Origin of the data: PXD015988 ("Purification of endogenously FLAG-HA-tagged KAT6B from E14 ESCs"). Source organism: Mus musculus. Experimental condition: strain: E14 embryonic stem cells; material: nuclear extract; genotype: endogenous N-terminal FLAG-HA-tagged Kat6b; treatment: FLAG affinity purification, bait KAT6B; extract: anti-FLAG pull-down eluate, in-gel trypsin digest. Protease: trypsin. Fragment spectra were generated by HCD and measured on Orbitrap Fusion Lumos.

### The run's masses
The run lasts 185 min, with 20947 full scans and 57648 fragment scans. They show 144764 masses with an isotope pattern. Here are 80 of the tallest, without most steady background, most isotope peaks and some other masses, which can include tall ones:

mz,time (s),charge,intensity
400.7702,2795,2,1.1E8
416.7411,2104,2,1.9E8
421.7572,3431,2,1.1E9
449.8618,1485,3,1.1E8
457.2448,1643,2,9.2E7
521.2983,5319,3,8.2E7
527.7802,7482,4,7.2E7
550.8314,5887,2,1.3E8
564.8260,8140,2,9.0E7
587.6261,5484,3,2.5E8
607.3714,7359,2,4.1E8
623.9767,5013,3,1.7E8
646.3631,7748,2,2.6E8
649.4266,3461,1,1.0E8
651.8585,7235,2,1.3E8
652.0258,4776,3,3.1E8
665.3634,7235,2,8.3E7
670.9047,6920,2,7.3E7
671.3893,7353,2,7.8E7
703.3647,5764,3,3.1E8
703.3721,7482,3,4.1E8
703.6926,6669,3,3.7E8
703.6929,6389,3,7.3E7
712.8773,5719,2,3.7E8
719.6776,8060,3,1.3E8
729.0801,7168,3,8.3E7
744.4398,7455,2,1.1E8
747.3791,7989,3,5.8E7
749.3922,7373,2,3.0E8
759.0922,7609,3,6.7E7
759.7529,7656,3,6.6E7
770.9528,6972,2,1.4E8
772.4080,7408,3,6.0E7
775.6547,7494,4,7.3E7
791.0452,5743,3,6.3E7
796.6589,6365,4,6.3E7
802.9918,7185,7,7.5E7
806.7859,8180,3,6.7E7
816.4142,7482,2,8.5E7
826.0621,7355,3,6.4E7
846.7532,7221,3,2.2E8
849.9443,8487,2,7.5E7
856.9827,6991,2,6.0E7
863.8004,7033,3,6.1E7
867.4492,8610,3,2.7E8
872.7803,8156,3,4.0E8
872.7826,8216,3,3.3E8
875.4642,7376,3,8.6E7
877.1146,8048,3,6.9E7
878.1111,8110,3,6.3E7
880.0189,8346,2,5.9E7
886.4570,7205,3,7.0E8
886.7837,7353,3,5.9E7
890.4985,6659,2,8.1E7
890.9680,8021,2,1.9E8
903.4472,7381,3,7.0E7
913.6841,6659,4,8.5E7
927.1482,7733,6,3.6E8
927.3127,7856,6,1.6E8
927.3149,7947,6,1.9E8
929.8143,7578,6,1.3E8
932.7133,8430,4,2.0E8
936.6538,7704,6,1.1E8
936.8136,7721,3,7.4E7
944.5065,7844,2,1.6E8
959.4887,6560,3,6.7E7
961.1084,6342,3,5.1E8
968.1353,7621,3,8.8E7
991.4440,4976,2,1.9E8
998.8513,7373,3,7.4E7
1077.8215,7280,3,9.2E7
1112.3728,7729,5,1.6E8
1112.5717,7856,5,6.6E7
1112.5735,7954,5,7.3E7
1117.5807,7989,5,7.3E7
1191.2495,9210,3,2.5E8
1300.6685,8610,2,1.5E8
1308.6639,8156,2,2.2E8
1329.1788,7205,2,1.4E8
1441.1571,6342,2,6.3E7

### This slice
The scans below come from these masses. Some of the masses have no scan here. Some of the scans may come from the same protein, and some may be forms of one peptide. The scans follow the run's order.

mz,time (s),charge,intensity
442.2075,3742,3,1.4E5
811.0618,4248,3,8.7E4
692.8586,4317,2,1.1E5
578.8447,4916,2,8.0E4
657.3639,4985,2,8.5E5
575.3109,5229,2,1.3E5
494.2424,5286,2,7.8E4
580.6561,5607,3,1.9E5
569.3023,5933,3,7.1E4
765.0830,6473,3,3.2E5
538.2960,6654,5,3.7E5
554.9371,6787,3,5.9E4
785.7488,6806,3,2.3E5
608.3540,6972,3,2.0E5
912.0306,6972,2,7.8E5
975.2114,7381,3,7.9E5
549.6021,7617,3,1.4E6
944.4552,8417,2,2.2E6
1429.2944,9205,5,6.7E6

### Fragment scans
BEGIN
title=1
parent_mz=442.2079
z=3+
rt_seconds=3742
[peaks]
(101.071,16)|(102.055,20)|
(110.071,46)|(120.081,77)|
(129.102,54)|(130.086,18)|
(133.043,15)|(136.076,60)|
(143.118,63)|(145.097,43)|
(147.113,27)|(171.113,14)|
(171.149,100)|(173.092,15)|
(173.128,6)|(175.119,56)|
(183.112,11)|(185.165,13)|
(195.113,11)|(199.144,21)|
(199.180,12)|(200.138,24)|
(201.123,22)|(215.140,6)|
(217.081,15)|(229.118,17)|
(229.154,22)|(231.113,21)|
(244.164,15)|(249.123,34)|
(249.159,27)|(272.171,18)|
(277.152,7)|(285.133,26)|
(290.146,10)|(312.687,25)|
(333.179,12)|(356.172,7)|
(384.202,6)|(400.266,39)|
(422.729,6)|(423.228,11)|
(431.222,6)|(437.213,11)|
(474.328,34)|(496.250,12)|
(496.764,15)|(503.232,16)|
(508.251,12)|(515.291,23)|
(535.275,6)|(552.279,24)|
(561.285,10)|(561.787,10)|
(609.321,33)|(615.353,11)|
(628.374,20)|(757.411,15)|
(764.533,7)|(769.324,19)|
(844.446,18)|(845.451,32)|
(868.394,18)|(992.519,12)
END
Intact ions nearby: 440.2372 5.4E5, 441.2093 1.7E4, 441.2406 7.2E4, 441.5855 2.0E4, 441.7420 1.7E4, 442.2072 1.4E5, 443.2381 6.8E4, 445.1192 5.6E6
Proposed peptide: TAFHVTC[+57.0215]AFDR, 99%
Fragment assignments:
m/z 175.119: y1
m/z 290.146: y2
m/z 437.213: y3
m/z 508.251: y4
m/z 769.324: y6
m/z 868.394: y7
m/z 503.232: y8^2+
m/z 173.092: b2
m/z 145.097: a2
m/z 356.172: internal AFH
m/z 384.202: internal FHV
m/z 110.071: immonium H
m/z 120.081: immonium F
m/z 133.043: immonium C(cam)

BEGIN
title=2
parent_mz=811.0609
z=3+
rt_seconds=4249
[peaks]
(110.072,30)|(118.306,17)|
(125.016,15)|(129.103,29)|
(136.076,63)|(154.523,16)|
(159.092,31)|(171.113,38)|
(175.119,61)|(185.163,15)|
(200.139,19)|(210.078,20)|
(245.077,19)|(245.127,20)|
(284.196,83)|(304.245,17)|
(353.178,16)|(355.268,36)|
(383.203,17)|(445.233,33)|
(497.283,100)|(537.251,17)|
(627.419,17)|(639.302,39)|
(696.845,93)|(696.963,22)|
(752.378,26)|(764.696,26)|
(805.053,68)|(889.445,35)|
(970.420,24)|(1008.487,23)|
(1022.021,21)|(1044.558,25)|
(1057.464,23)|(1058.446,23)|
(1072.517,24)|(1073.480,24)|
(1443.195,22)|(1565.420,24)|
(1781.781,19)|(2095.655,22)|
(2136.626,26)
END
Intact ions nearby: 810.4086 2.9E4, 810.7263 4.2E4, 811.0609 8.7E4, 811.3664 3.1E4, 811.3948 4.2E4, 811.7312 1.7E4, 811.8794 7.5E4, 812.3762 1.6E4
Proposed peptide: unidentified

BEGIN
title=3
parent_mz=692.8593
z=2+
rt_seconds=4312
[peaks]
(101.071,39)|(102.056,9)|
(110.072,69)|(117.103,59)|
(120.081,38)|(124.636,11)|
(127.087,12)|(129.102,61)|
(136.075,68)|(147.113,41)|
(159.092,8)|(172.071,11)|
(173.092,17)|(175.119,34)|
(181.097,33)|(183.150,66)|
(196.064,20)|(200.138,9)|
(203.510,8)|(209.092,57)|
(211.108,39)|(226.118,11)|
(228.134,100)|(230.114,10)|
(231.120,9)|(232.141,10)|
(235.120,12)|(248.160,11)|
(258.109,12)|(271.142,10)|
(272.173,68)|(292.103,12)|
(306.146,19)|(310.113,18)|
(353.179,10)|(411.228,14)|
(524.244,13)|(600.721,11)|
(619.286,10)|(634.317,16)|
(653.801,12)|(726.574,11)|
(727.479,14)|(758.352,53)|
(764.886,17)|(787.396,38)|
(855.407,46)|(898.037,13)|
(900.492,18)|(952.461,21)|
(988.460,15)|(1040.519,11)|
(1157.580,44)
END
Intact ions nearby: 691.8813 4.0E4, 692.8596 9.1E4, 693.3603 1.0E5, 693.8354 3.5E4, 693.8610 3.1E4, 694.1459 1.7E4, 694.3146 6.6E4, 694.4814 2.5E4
Proposed peptide: VQEQIFTQYTK, 99%
Fragment assignments:
m/z 147.113: y1
m/z 248.160: y2
m/z 411.228: y3
m/z 787.396: y6
m/z 900.492: y7
m/z 1157.580: y9
m/z 228.134: b2
m/z 129.102: y1-H2O
m/z 634.317: y10-H2O^2+
m/z 211.108: b2-NH3
m/z 200.138: a2
m/z 101.071: immonium Q
m/z 102.056: immonium E
m/z 120.081: immonium F
m/z 136.075: immonium Y

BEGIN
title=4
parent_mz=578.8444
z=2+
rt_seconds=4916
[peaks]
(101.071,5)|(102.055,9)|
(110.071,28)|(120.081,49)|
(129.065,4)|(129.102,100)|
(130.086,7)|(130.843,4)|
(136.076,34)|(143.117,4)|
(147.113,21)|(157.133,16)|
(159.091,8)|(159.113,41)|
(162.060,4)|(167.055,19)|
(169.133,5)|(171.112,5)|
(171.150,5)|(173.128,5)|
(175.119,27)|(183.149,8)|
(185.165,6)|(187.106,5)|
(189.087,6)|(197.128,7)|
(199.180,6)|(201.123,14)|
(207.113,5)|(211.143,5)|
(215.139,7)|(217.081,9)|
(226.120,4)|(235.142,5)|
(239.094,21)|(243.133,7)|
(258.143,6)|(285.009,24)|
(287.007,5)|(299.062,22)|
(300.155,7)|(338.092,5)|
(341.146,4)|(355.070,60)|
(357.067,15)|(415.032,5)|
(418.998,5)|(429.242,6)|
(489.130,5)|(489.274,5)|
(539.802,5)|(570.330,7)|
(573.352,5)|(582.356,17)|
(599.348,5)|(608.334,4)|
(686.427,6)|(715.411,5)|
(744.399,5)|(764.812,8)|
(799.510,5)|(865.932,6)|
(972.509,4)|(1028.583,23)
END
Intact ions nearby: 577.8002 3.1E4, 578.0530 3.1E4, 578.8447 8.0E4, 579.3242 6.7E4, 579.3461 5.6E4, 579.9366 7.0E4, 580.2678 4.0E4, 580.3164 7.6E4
Proposed peptide: KNDLIVWIR, 90%
Fragment assignments:
m/z 175.119: y1
m/z 573.352: y4
m/z 686.427: y5
m/z 799.510: y6
m/z 1028.583: y8
m/z 226.120: b2-NH3
m/z 341.146: b3-NH3
m/z 570.330: p-NH3^2+
m/z 159.091: immonium W

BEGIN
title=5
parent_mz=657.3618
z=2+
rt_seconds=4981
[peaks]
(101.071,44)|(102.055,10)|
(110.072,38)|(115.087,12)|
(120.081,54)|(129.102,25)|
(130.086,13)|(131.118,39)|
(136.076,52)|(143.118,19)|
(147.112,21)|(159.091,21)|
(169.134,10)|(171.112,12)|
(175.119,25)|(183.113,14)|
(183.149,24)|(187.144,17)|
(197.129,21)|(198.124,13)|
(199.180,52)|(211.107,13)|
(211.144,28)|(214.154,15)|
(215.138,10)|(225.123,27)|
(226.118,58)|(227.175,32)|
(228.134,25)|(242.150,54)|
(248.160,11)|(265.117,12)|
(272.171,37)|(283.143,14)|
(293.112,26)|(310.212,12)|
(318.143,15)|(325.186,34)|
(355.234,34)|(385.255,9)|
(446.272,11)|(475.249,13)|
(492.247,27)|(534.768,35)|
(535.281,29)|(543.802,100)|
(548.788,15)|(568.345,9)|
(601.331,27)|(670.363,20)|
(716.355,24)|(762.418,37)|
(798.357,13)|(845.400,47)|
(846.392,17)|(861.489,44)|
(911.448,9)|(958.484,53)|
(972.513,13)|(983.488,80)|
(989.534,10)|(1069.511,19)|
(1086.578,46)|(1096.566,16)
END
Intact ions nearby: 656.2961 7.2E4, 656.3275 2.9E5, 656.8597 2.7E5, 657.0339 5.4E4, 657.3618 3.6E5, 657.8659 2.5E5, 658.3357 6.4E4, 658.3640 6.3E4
Proposed peptide: LNPQVLQC[+57.0215]LTK, 99%
Fragment assignments:
m/z 147.112: y1
m/z 248.160: y2
m/z 762.418: y6
m/z 861.489: y7
m/z 989.534: y8
m/z 543.802: y9^2+
m/z 228.134: b2
m/z 325.186: b3
m/z 129.102: y1-H2O
m/z 130.086: y1-NH3
m/z 972.513: y8-NH3
m/z 211.107: b2-NH3
m/z 535.281: b5-NH3
m/z 101.071: immonium Q

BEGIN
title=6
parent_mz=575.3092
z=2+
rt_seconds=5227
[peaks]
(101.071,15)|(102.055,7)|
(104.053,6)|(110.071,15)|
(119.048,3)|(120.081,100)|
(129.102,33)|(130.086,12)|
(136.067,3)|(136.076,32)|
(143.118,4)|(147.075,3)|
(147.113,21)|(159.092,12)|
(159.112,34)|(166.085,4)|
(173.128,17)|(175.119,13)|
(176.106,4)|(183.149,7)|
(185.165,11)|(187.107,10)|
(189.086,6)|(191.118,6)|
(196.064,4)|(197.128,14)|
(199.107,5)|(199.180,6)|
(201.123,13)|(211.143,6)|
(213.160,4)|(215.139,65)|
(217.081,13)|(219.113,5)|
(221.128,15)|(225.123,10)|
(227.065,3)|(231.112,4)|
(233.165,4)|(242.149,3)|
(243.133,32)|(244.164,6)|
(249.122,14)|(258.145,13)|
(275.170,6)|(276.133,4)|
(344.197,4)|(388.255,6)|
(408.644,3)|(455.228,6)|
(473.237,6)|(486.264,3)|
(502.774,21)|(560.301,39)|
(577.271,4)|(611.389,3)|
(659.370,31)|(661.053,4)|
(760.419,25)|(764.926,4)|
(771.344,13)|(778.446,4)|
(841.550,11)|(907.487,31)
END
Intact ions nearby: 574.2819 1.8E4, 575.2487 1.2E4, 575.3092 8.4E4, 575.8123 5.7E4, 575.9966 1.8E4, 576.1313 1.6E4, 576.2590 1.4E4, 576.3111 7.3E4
Proposed peptide: ELFTVGDLQK, 99%
Fragment assignments:
m/z 147.113: y1
m/z 275.170: y2
m/z 388.255: y3
m/z 560.301: y5
m/z 659.370: y6
m/z 760.419: y7
m/z 907.487: y8
m/z 243.133: b2
m/z 129.102: y1-H2O
m/z 130.086: y1-NH3
m/z 258.145: y2-NH3
m/z 225.123: b2-H2O
m/z 473.237: b4-H2O
m/z 102.055: a1
m/z 215.139: a2
m/z 173.128: internal TV-CO
m/z 201.123: internal TV
m/z 221.128: internal FT-CO
m/z 231.112: internal FT-H2O
m/z 242.149: internal LQ
m/z 249.122: internal FT
m/z 101.071: immonium Q
m/z 120.081: immonium F

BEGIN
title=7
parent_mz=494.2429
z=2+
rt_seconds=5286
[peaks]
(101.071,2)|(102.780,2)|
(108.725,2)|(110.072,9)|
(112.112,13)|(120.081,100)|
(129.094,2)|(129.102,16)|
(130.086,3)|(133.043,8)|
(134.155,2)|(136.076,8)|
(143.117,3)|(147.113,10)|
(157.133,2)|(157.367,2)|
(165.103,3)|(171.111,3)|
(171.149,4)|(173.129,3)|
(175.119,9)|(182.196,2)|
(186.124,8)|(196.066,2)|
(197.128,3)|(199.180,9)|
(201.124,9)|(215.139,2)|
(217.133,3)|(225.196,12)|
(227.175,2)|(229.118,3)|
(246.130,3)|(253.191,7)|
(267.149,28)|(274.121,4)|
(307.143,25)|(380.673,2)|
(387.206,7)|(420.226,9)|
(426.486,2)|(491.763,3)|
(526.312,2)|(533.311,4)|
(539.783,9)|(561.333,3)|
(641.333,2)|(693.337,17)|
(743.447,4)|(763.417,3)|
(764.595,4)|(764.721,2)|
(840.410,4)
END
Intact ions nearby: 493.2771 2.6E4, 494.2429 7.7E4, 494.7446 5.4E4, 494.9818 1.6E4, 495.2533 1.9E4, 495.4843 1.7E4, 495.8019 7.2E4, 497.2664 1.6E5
Proposed peptide: FFC[+57.0215]LLC[+57.0215]K, 99%
Fragment assignments:
m/z 147.113: y1
m/z 307.143: y2
m/z 420.226: y3
m/z 533.311: y4
m/z 693.337: y5
m/z 840.410: y6
m/z 129.102: y1-H2O
m/z 130.086: y1-NH3
m/z 267.149: a2
m/z 199.180: internal LL-CO
m/z 227.175: internal LL
m/z 274.121: internal C[+57.0215]L
m/z 387.206: internal C[+57.0215]LL
m/z 120.081: immonium F
m/z 133.043: immonium C(cam)

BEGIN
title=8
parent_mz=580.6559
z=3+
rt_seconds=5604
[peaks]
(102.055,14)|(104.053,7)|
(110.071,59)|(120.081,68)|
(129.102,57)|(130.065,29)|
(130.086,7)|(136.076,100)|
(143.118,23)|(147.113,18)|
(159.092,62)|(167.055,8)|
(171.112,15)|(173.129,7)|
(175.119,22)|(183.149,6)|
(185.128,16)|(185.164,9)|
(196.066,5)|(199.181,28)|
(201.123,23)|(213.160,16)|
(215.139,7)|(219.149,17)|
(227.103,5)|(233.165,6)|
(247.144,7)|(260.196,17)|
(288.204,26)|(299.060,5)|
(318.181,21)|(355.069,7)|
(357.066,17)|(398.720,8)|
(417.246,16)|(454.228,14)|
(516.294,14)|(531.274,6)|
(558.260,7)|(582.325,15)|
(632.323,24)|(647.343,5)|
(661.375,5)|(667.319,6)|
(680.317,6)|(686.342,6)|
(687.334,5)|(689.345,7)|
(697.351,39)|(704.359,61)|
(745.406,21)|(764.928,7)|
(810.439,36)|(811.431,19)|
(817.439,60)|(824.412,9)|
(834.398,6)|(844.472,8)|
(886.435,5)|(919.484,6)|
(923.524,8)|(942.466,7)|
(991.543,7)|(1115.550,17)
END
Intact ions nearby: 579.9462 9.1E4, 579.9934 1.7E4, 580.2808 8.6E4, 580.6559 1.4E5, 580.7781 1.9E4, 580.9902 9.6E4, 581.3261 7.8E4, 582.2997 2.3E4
Proposed peptide: DIKPENLLLGSNGELK, 90%
Fragment assignments:
m/z 147.113: y1
m/z 260.196: y2
m/z 647.343: y6
m/z 704.359: y7
m/z 817.439: y8
m/z 697.351: b6
m/z 810.439: b7
m/z 923.524: b8
m/z 129.102: y1-H2O
m/z 130.086: y1-NH3
m/z 686.342: y7-H2O
m/z 687.334: y7-NH3
m/z 680.317: b6-NH3
m/z 582.325: b11-NH3^2+
m/z 201.123: a2
m/z 454.228: internal PENL
m/z 102.055: immonium E

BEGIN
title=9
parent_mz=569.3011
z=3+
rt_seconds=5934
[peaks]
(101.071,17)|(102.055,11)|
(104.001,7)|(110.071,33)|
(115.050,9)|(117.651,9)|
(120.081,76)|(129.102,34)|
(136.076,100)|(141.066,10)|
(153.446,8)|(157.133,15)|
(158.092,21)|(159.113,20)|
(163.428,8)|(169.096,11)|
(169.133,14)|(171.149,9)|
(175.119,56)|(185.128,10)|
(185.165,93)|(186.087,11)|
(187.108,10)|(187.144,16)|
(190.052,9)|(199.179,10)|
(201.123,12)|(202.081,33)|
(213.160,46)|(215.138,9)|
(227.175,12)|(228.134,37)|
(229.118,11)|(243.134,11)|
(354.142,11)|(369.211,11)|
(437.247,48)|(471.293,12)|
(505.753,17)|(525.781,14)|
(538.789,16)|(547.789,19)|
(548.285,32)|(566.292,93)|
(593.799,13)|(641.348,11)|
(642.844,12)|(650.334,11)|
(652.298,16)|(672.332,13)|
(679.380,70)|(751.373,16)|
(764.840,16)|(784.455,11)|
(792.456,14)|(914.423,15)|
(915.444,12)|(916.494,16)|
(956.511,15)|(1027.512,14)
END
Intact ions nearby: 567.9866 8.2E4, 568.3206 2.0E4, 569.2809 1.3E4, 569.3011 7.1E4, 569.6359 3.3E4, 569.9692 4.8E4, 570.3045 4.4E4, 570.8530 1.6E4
Proposed peptide: NASEHIVYLLEVYR, 99%
Fragment assignments:
m/z 175.119: y1
m/z 437.247: y3
m/z 566.292: y4
m/z 679.380: y5
m/z 792.456: y6
m/z 186.087: b2
m/z 652.298: b6
m/z 751.373: b7
m/z 914.423: b8
m/z 1027.512: b9
m/z 548.285: y4-H2O
m/z 505.753: b9-NH3^2+
m/z 158.092: a2
m/z 185.165: internal IV-CO
m/z 199.179: internal LL-CO
m/z 201.123: internal EV-CO
m/z 213.160: internal IV
m/z 215.138: internal LE-CO
m/z 227.175: internal LL
m/z 229.118: internal EV
m/z 243.134: internal LE
m/z 354.142: internal SEH
m/z 102.055: immonium E
m/z 110.071: immonium H
m/z 136.076: immonium Y

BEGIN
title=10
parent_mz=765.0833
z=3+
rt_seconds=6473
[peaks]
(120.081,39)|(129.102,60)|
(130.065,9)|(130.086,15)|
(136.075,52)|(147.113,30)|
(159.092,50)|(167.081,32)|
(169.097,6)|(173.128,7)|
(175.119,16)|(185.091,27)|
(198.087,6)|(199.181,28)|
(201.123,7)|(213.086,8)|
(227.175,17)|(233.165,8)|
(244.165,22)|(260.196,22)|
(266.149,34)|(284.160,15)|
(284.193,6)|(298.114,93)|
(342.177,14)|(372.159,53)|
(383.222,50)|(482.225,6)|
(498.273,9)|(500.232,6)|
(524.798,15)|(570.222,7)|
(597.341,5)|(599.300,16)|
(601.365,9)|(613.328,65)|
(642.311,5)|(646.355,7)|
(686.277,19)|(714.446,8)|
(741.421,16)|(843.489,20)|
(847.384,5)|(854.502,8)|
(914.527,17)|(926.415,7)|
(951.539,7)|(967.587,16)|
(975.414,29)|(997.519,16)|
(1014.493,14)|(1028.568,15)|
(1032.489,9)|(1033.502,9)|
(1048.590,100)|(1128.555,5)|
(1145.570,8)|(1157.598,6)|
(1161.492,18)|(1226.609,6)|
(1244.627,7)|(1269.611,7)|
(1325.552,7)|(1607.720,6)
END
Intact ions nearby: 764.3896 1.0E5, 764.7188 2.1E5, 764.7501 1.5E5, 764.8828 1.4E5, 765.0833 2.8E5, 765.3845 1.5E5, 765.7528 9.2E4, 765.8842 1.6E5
Proposed peptide: ILGFSQPDSSLVPSVPAVSVHR as its M+1 isotope, 99%
Fragment assignments:
m/z 175.119: y1
m/z 498.273: y4
m/z 597.341: y5
m/z 383.222: y7^2+
m/z 951.539: y9
m/z 1048.590: y10
m/z 524.798: y10^2+
m/z 227.175: b2
m/z 284.193: b3
m/z 646.355: b6
m/z 1032.489: b10
m/z 1145.570: b11
m/z 1014.493: b10-H2O
m/z 1128.555: b11-NH3
m/z 199.181: a2
m/z 266.149: internal VPS-H2O
m/z 284.160: internal VPS
m/z 500.232: internal PDSSL
m/z 599.300: internal PDSSLV
m/z 120.081: immonium F

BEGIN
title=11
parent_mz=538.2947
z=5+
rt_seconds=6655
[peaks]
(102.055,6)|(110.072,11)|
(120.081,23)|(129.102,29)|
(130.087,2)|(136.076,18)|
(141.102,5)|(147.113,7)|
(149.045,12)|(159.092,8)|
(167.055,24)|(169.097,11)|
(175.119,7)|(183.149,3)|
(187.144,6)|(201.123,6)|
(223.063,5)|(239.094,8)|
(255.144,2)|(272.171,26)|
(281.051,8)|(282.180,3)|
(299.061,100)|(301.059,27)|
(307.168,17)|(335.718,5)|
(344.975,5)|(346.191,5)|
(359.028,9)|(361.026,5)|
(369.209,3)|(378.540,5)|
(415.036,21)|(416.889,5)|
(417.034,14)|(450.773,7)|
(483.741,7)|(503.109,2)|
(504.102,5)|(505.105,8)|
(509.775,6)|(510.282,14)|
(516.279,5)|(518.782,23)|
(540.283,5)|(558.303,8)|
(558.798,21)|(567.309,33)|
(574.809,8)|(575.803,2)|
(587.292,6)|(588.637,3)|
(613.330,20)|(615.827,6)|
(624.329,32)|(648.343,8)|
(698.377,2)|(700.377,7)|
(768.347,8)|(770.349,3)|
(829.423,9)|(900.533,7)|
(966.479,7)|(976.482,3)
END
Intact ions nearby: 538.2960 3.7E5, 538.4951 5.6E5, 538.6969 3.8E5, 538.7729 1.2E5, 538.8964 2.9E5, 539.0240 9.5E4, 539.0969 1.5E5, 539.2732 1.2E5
Proposed peptide: QKDPGLLHFPPPLPALHELWEPR, 99%
Fragment assignments:
m/z 175.119: y1
m/z 272.171: y2
m/z 587.292: y4
m/z 700.377: y5
m/z 829.423: y6
m/z 966.479: y7
m/z 483.741: y7^2+
m/z 540.283: y8^2+
m/z 575.803: y9^2+
m/z 624.329: y10^2+
m/z 518.782: b9^2+
m/z 346.191: b9^3+
m/z 567.309: b10^2+
m/z 378.540: b10^3+
m/z 615.827: b11^2+
m/z 255.144: y2-NH3
m/z 120.081: b2-H2O^2+
m/z 509.775: b9-H2O^2+
m/z 558.303: b10-H2O^2+
m/z 558.798: b10-NH3^2+
m/z 282.180: internal LPA
m/z 102.055: immonium E
m/z 110.072: immonium H
m/z 159.092: immonium W

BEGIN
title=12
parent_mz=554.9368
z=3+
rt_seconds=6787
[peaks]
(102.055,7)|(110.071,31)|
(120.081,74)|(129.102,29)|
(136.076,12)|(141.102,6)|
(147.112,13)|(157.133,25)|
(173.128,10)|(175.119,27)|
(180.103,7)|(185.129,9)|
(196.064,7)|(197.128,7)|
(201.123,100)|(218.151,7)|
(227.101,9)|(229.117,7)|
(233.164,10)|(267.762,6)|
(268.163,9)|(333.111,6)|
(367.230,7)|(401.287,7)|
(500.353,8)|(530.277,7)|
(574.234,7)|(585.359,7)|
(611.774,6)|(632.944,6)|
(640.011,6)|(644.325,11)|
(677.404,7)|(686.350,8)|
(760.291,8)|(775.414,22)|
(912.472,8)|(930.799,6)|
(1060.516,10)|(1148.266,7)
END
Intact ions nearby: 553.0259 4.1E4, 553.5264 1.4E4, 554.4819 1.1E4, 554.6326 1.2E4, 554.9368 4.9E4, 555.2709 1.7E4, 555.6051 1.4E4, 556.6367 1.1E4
Proposed peptide: DLM[+15.9949]DIFHC[+57.0215]DVLIR, 99%
Fragment assignments:
m/z 175.119: y1
m/z 401.287: y3
m/z 500.353: y4
m/z 775.414: y6
m/z 912.472: y7
m/z 530.277: y8^2+
m/z 644.325: y10^2+
m/z 229.117: b2
m/z 201.123: a2
m/z 110.071: immonium H
m/z 120.081: immonium F

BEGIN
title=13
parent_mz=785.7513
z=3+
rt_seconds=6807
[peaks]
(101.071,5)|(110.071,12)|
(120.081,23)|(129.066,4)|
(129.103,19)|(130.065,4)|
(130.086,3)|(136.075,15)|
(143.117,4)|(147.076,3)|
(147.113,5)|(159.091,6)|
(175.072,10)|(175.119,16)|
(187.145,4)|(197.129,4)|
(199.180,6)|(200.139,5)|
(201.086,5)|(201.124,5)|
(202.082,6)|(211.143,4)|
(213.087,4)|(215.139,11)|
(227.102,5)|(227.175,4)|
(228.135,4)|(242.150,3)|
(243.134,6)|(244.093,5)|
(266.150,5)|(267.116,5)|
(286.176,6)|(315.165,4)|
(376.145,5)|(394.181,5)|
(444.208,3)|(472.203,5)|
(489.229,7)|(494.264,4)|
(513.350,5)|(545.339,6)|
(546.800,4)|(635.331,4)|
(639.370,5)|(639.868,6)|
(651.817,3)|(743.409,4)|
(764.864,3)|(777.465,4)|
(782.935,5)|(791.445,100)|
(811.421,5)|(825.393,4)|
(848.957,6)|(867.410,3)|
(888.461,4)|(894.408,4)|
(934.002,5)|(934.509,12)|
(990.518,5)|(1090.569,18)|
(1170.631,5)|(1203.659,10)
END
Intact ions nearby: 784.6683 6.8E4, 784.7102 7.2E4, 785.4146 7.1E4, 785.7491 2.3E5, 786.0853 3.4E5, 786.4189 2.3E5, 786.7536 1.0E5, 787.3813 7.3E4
Proposed peptide: SSSNLGLDPPALLTTEVDKLER, 90%
Fragment assignments:
m/z 175.119: y1
m/z 545.339: y4
m/z 1090.569: y9
m/z 1203.659: y10
m/z 791.445: y14^2+
m/z 848.957: y15^2+
m/z 934.002: y17^2+
m/z 175.072: b2
m/z 376.145: b4
m/z 489.229: b5
m/z 782.935: y14-NH3^2+
m/z 244.093: b3-H2O
m/z 472.203: b5-NH3
m/z 147.076: a2
m/z 187.145: internal LT-CO
m/z 197.129: internal LT-H2O
m/z 199.180: internal LL-CO
m/z 200.139: internal NL-CO
m/z 202.082: internal SN
m/z 213.087: internal DP
m/z 215.139: internal LT
m/z 227.175: internal LL
m/z 228.135: internal NL
m/z 243.134: internal LE
m/z 266.150: internal PPA
m/z 315.165: internal SNL

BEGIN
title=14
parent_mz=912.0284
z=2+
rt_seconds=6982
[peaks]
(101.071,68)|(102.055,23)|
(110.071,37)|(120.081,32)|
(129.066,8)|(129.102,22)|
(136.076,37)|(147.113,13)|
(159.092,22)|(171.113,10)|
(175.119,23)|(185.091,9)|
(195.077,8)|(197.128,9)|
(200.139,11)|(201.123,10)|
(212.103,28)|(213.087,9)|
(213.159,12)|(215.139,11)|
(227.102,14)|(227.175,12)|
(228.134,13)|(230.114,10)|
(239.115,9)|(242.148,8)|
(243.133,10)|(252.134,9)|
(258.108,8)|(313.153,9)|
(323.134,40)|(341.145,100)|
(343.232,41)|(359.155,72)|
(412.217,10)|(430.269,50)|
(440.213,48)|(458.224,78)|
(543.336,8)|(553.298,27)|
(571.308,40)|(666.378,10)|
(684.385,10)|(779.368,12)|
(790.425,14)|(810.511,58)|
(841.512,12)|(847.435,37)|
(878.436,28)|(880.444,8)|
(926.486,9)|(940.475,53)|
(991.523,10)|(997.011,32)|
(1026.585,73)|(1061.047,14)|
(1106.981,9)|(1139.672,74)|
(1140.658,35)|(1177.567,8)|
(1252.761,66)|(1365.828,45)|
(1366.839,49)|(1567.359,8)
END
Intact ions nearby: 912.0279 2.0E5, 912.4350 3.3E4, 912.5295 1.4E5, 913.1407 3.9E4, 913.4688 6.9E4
Proposed peptide: ETQVILLDTPGIISPVK, 99%
Fragment assignments:
m/z 147.113: y1
m/z 343.232: y3
m/z 430.269: y4
m/z 810.511: y8
m/z 1026.585: y10
m/z 1139.672: y11
m/z 1252.761: y12
m/z 1365.828: y13
m/z 359.155: b3
m/z 458.224: b4
m/z 571.308: b5
m/z 684.385: b6
m/z 129.102: y1-H2O
m/z 213.087: b2-H2O
m/z 341.145: b3-H2O
m/z 440.213: b4-H2O
m/z 553.298: b5-H2O
m/z 666.378: b6-H2O
m/z 102.055: a1
m/z 171.113: internal GI
m/z 185.091: internal SP
m/z 197.128: internal PV
m/z 200.139: internal QV-CO
m/z 201.123: internal IS
m/z 212.103: internal TQ-H2O
m/z 213.159: internal VI
m/z 227.175: internal IL
m/z 228.134: internal QV
m/z 230.114: internal TQ
m/z 101.071: immonium Q
m/z 1366.839: y13 isotope

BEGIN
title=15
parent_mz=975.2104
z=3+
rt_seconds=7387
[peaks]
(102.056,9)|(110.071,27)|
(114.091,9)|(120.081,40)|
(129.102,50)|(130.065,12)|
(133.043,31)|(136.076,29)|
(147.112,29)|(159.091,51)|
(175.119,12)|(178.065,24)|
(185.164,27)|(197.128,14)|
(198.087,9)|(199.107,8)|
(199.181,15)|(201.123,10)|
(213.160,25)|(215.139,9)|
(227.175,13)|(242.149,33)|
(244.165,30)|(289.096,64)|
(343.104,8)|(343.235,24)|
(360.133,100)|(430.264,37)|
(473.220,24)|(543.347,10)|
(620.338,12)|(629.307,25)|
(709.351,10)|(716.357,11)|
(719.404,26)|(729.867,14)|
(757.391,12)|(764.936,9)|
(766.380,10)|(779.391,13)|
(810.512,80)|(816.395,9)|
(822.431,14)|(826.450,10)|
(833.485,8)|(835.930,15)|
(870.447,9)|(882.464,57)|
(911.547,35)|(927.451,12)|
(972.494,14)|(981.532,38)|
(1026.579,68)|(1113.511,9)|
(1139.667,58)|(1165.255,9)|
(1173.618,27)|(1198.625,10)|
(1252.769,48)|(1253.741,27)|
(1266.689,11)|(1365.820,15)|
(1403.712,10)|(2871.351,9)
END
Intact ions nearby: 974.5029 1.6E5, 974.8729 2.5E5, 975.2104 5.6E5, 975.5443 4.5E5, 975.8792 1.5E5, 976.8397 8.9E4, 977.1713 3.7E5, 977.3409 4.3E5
Proposed peptide: C[+57.0215]QALGVITEKETQVILLDTPGIISPVK as its M+1 isotope, 99%
Fragment assignments:
m/z 147.112: y1
m/z 343.235: y3
m/z 430.264: y4
m/z 543.347: y5
m/z 810.512: y8
m/z 911.547: y9
m/z 1026.579: y10
m/z 1139.667: y11
m/z 1252.769: y12
m/z 1365.820: y13
m/z 289.096: b2
m/z 360.133: b3
m/z 473.220: b4
m/z 629.307: b6
m/z 972.494: b9
m/z 729.867: b13^2+
m/z 779.391: b14^2+
m/z 835.930: b15^2+
m/z 129.102: y1-H2O
m/z 343.104: b3-NH3
m/z 133.043: a1
m/z 185.164: internal VI-CO
m/z 197.128: internal PV
m/z 199.107: internal TP
m/z 199.181: internal IL-CO
m/z 201.123: internal IS
m/z 213.160: internal VI
m/z 215.139: internal IT
m/z 227.175: internal IL
m/z 242.149: internal ALG
m/z 102.056: immonium E

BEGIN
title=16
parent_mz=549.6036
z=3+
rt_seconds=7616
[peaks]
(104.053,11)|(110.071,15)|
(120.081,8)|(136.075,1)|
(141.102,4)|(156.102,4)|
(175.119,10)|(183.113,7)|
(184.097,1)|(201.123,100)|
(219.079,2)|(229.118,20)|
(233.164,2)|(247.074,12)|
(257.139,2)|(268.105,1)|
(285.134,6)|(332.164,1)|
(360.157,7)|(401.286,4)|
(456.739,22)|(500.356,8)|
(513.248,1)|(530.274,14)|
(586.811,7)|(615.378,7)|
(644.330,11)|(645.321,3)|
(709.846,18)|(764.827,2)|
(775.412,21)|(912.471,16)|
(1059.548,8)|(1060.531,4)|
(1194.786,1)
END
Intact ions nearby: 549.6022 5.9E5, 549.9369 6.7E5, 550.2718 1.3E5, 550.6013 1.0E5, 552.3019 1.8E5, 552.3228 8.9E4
Compared with scan 12, the neutral mass is about 16.00 Da lighter. Recurring here: that scan's b2, y1, y3, y4, y6, y7, y8^2+ and y10^2+.
Proposed peptide: DLMDIFHC[+57.0215]DVLIR, 99%
Fragment assignments:
m/z 175.119: y1
m/z 401.286: y3
m/z 500.356: y4
m/z 615.378: y5
m/z 775.412: y6
m/z 912.471: y7
m/z 456.739: y7^2+
m/z 1059.548: y8
m/z 530.274: y8^2+
m/z 586.811: y9^2+
m/z 644.330: y10^2+
m/z 709.846: y11^2+
m/z 229.118: b2
m/z 360.157: b3
m/z 201.123: a2
m/z 332.164: a3
m/z 219.079: internal MD-CO
m/z 247.074: internal MD
m/z 257.139: internal FH-CO
m/z 285.134: internal FH
m/z 513.248: internal DIFH
m/z 104.053: immonium M
m/z 110.071: immonium H
m/z 120.081: immonium F

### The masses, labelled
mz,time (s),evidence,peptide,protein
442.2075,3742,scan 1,TAFHVTC[+57.0215]AFDR,Jade1 (or a close relative)
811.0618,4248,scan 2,unassigned,-
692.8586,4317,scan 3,VQEQIFTQYTK,Jade1
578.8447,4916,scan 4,KNDLIVWIR,Ercc6l
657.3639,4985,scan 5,LNPQVLQC[+57.0215]LTK,Eral1
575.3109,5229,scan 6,ELFTVGDLQK,Ercc6l
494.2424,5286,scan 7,FFC[+57.0215]LLC[+57.0215]K,Rlf
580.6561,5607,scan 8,DIKPENLLLGSNGELK,Aurka
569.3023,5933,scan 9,NASEHIVYLLEVYR,Rlf
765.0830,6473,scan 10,ILGFSQPDSSLVPSVPAVSVHR as its M+1 isotope,Eral1
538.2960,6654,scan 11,QKDPGLLHFPPPLPALHELWEPR,Lbr
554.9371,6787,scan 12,DLM[+15.9949]DIFHC[+57.0215]DVLIR,Eral1
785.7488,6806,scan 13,SSSNLGLDPPALLTTEVDKLER,Lmtk2
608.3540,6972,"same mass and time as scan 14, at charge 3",ETQVILLDTPGIISPVK,Eral1
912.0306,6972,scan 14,ETQVILLDTPGIISPVK,Eral1
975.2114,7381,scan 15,C[+57.0215]QALGVITEKETQVILLDTPGIISPVK as its M+1 isotope,Eral1
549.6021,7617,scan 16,DLMDIFHC[+57.0215]DVLIR,Eral1
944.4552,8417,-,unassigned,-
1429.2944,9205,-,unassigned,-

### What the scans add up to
- Scans 1 and 3: 2 peptides of Protein Jade-1 (Jade1, Q6ZPI0). These scans cover residues 336-346 and 523-533 of its 834 residues. 1 of the peptides could also come from a close relative.
- Scans 4 and 6: 2 peptides of DNA excision repair protein ERCC-6-like (Ercc6l, Q8BHK9). These scans cover residues 365-373 and 629-638 of its 1240 residues.
- Scans 5, 10, 12, 14, 15 and 16: 5 peptides of GTPase Era, mitochondrial (Eral1, Q9CZU4). These scans cover residues 73-94, 150-176, 215-225 and 418-430 of its 437 residues.
- Scans 7 and 9: 2 peptides of Rearranged L-myc fusion sequence (Rlf, A2A7F4). These scans cover residues 89-102 and 554-560 of its 1918 residues.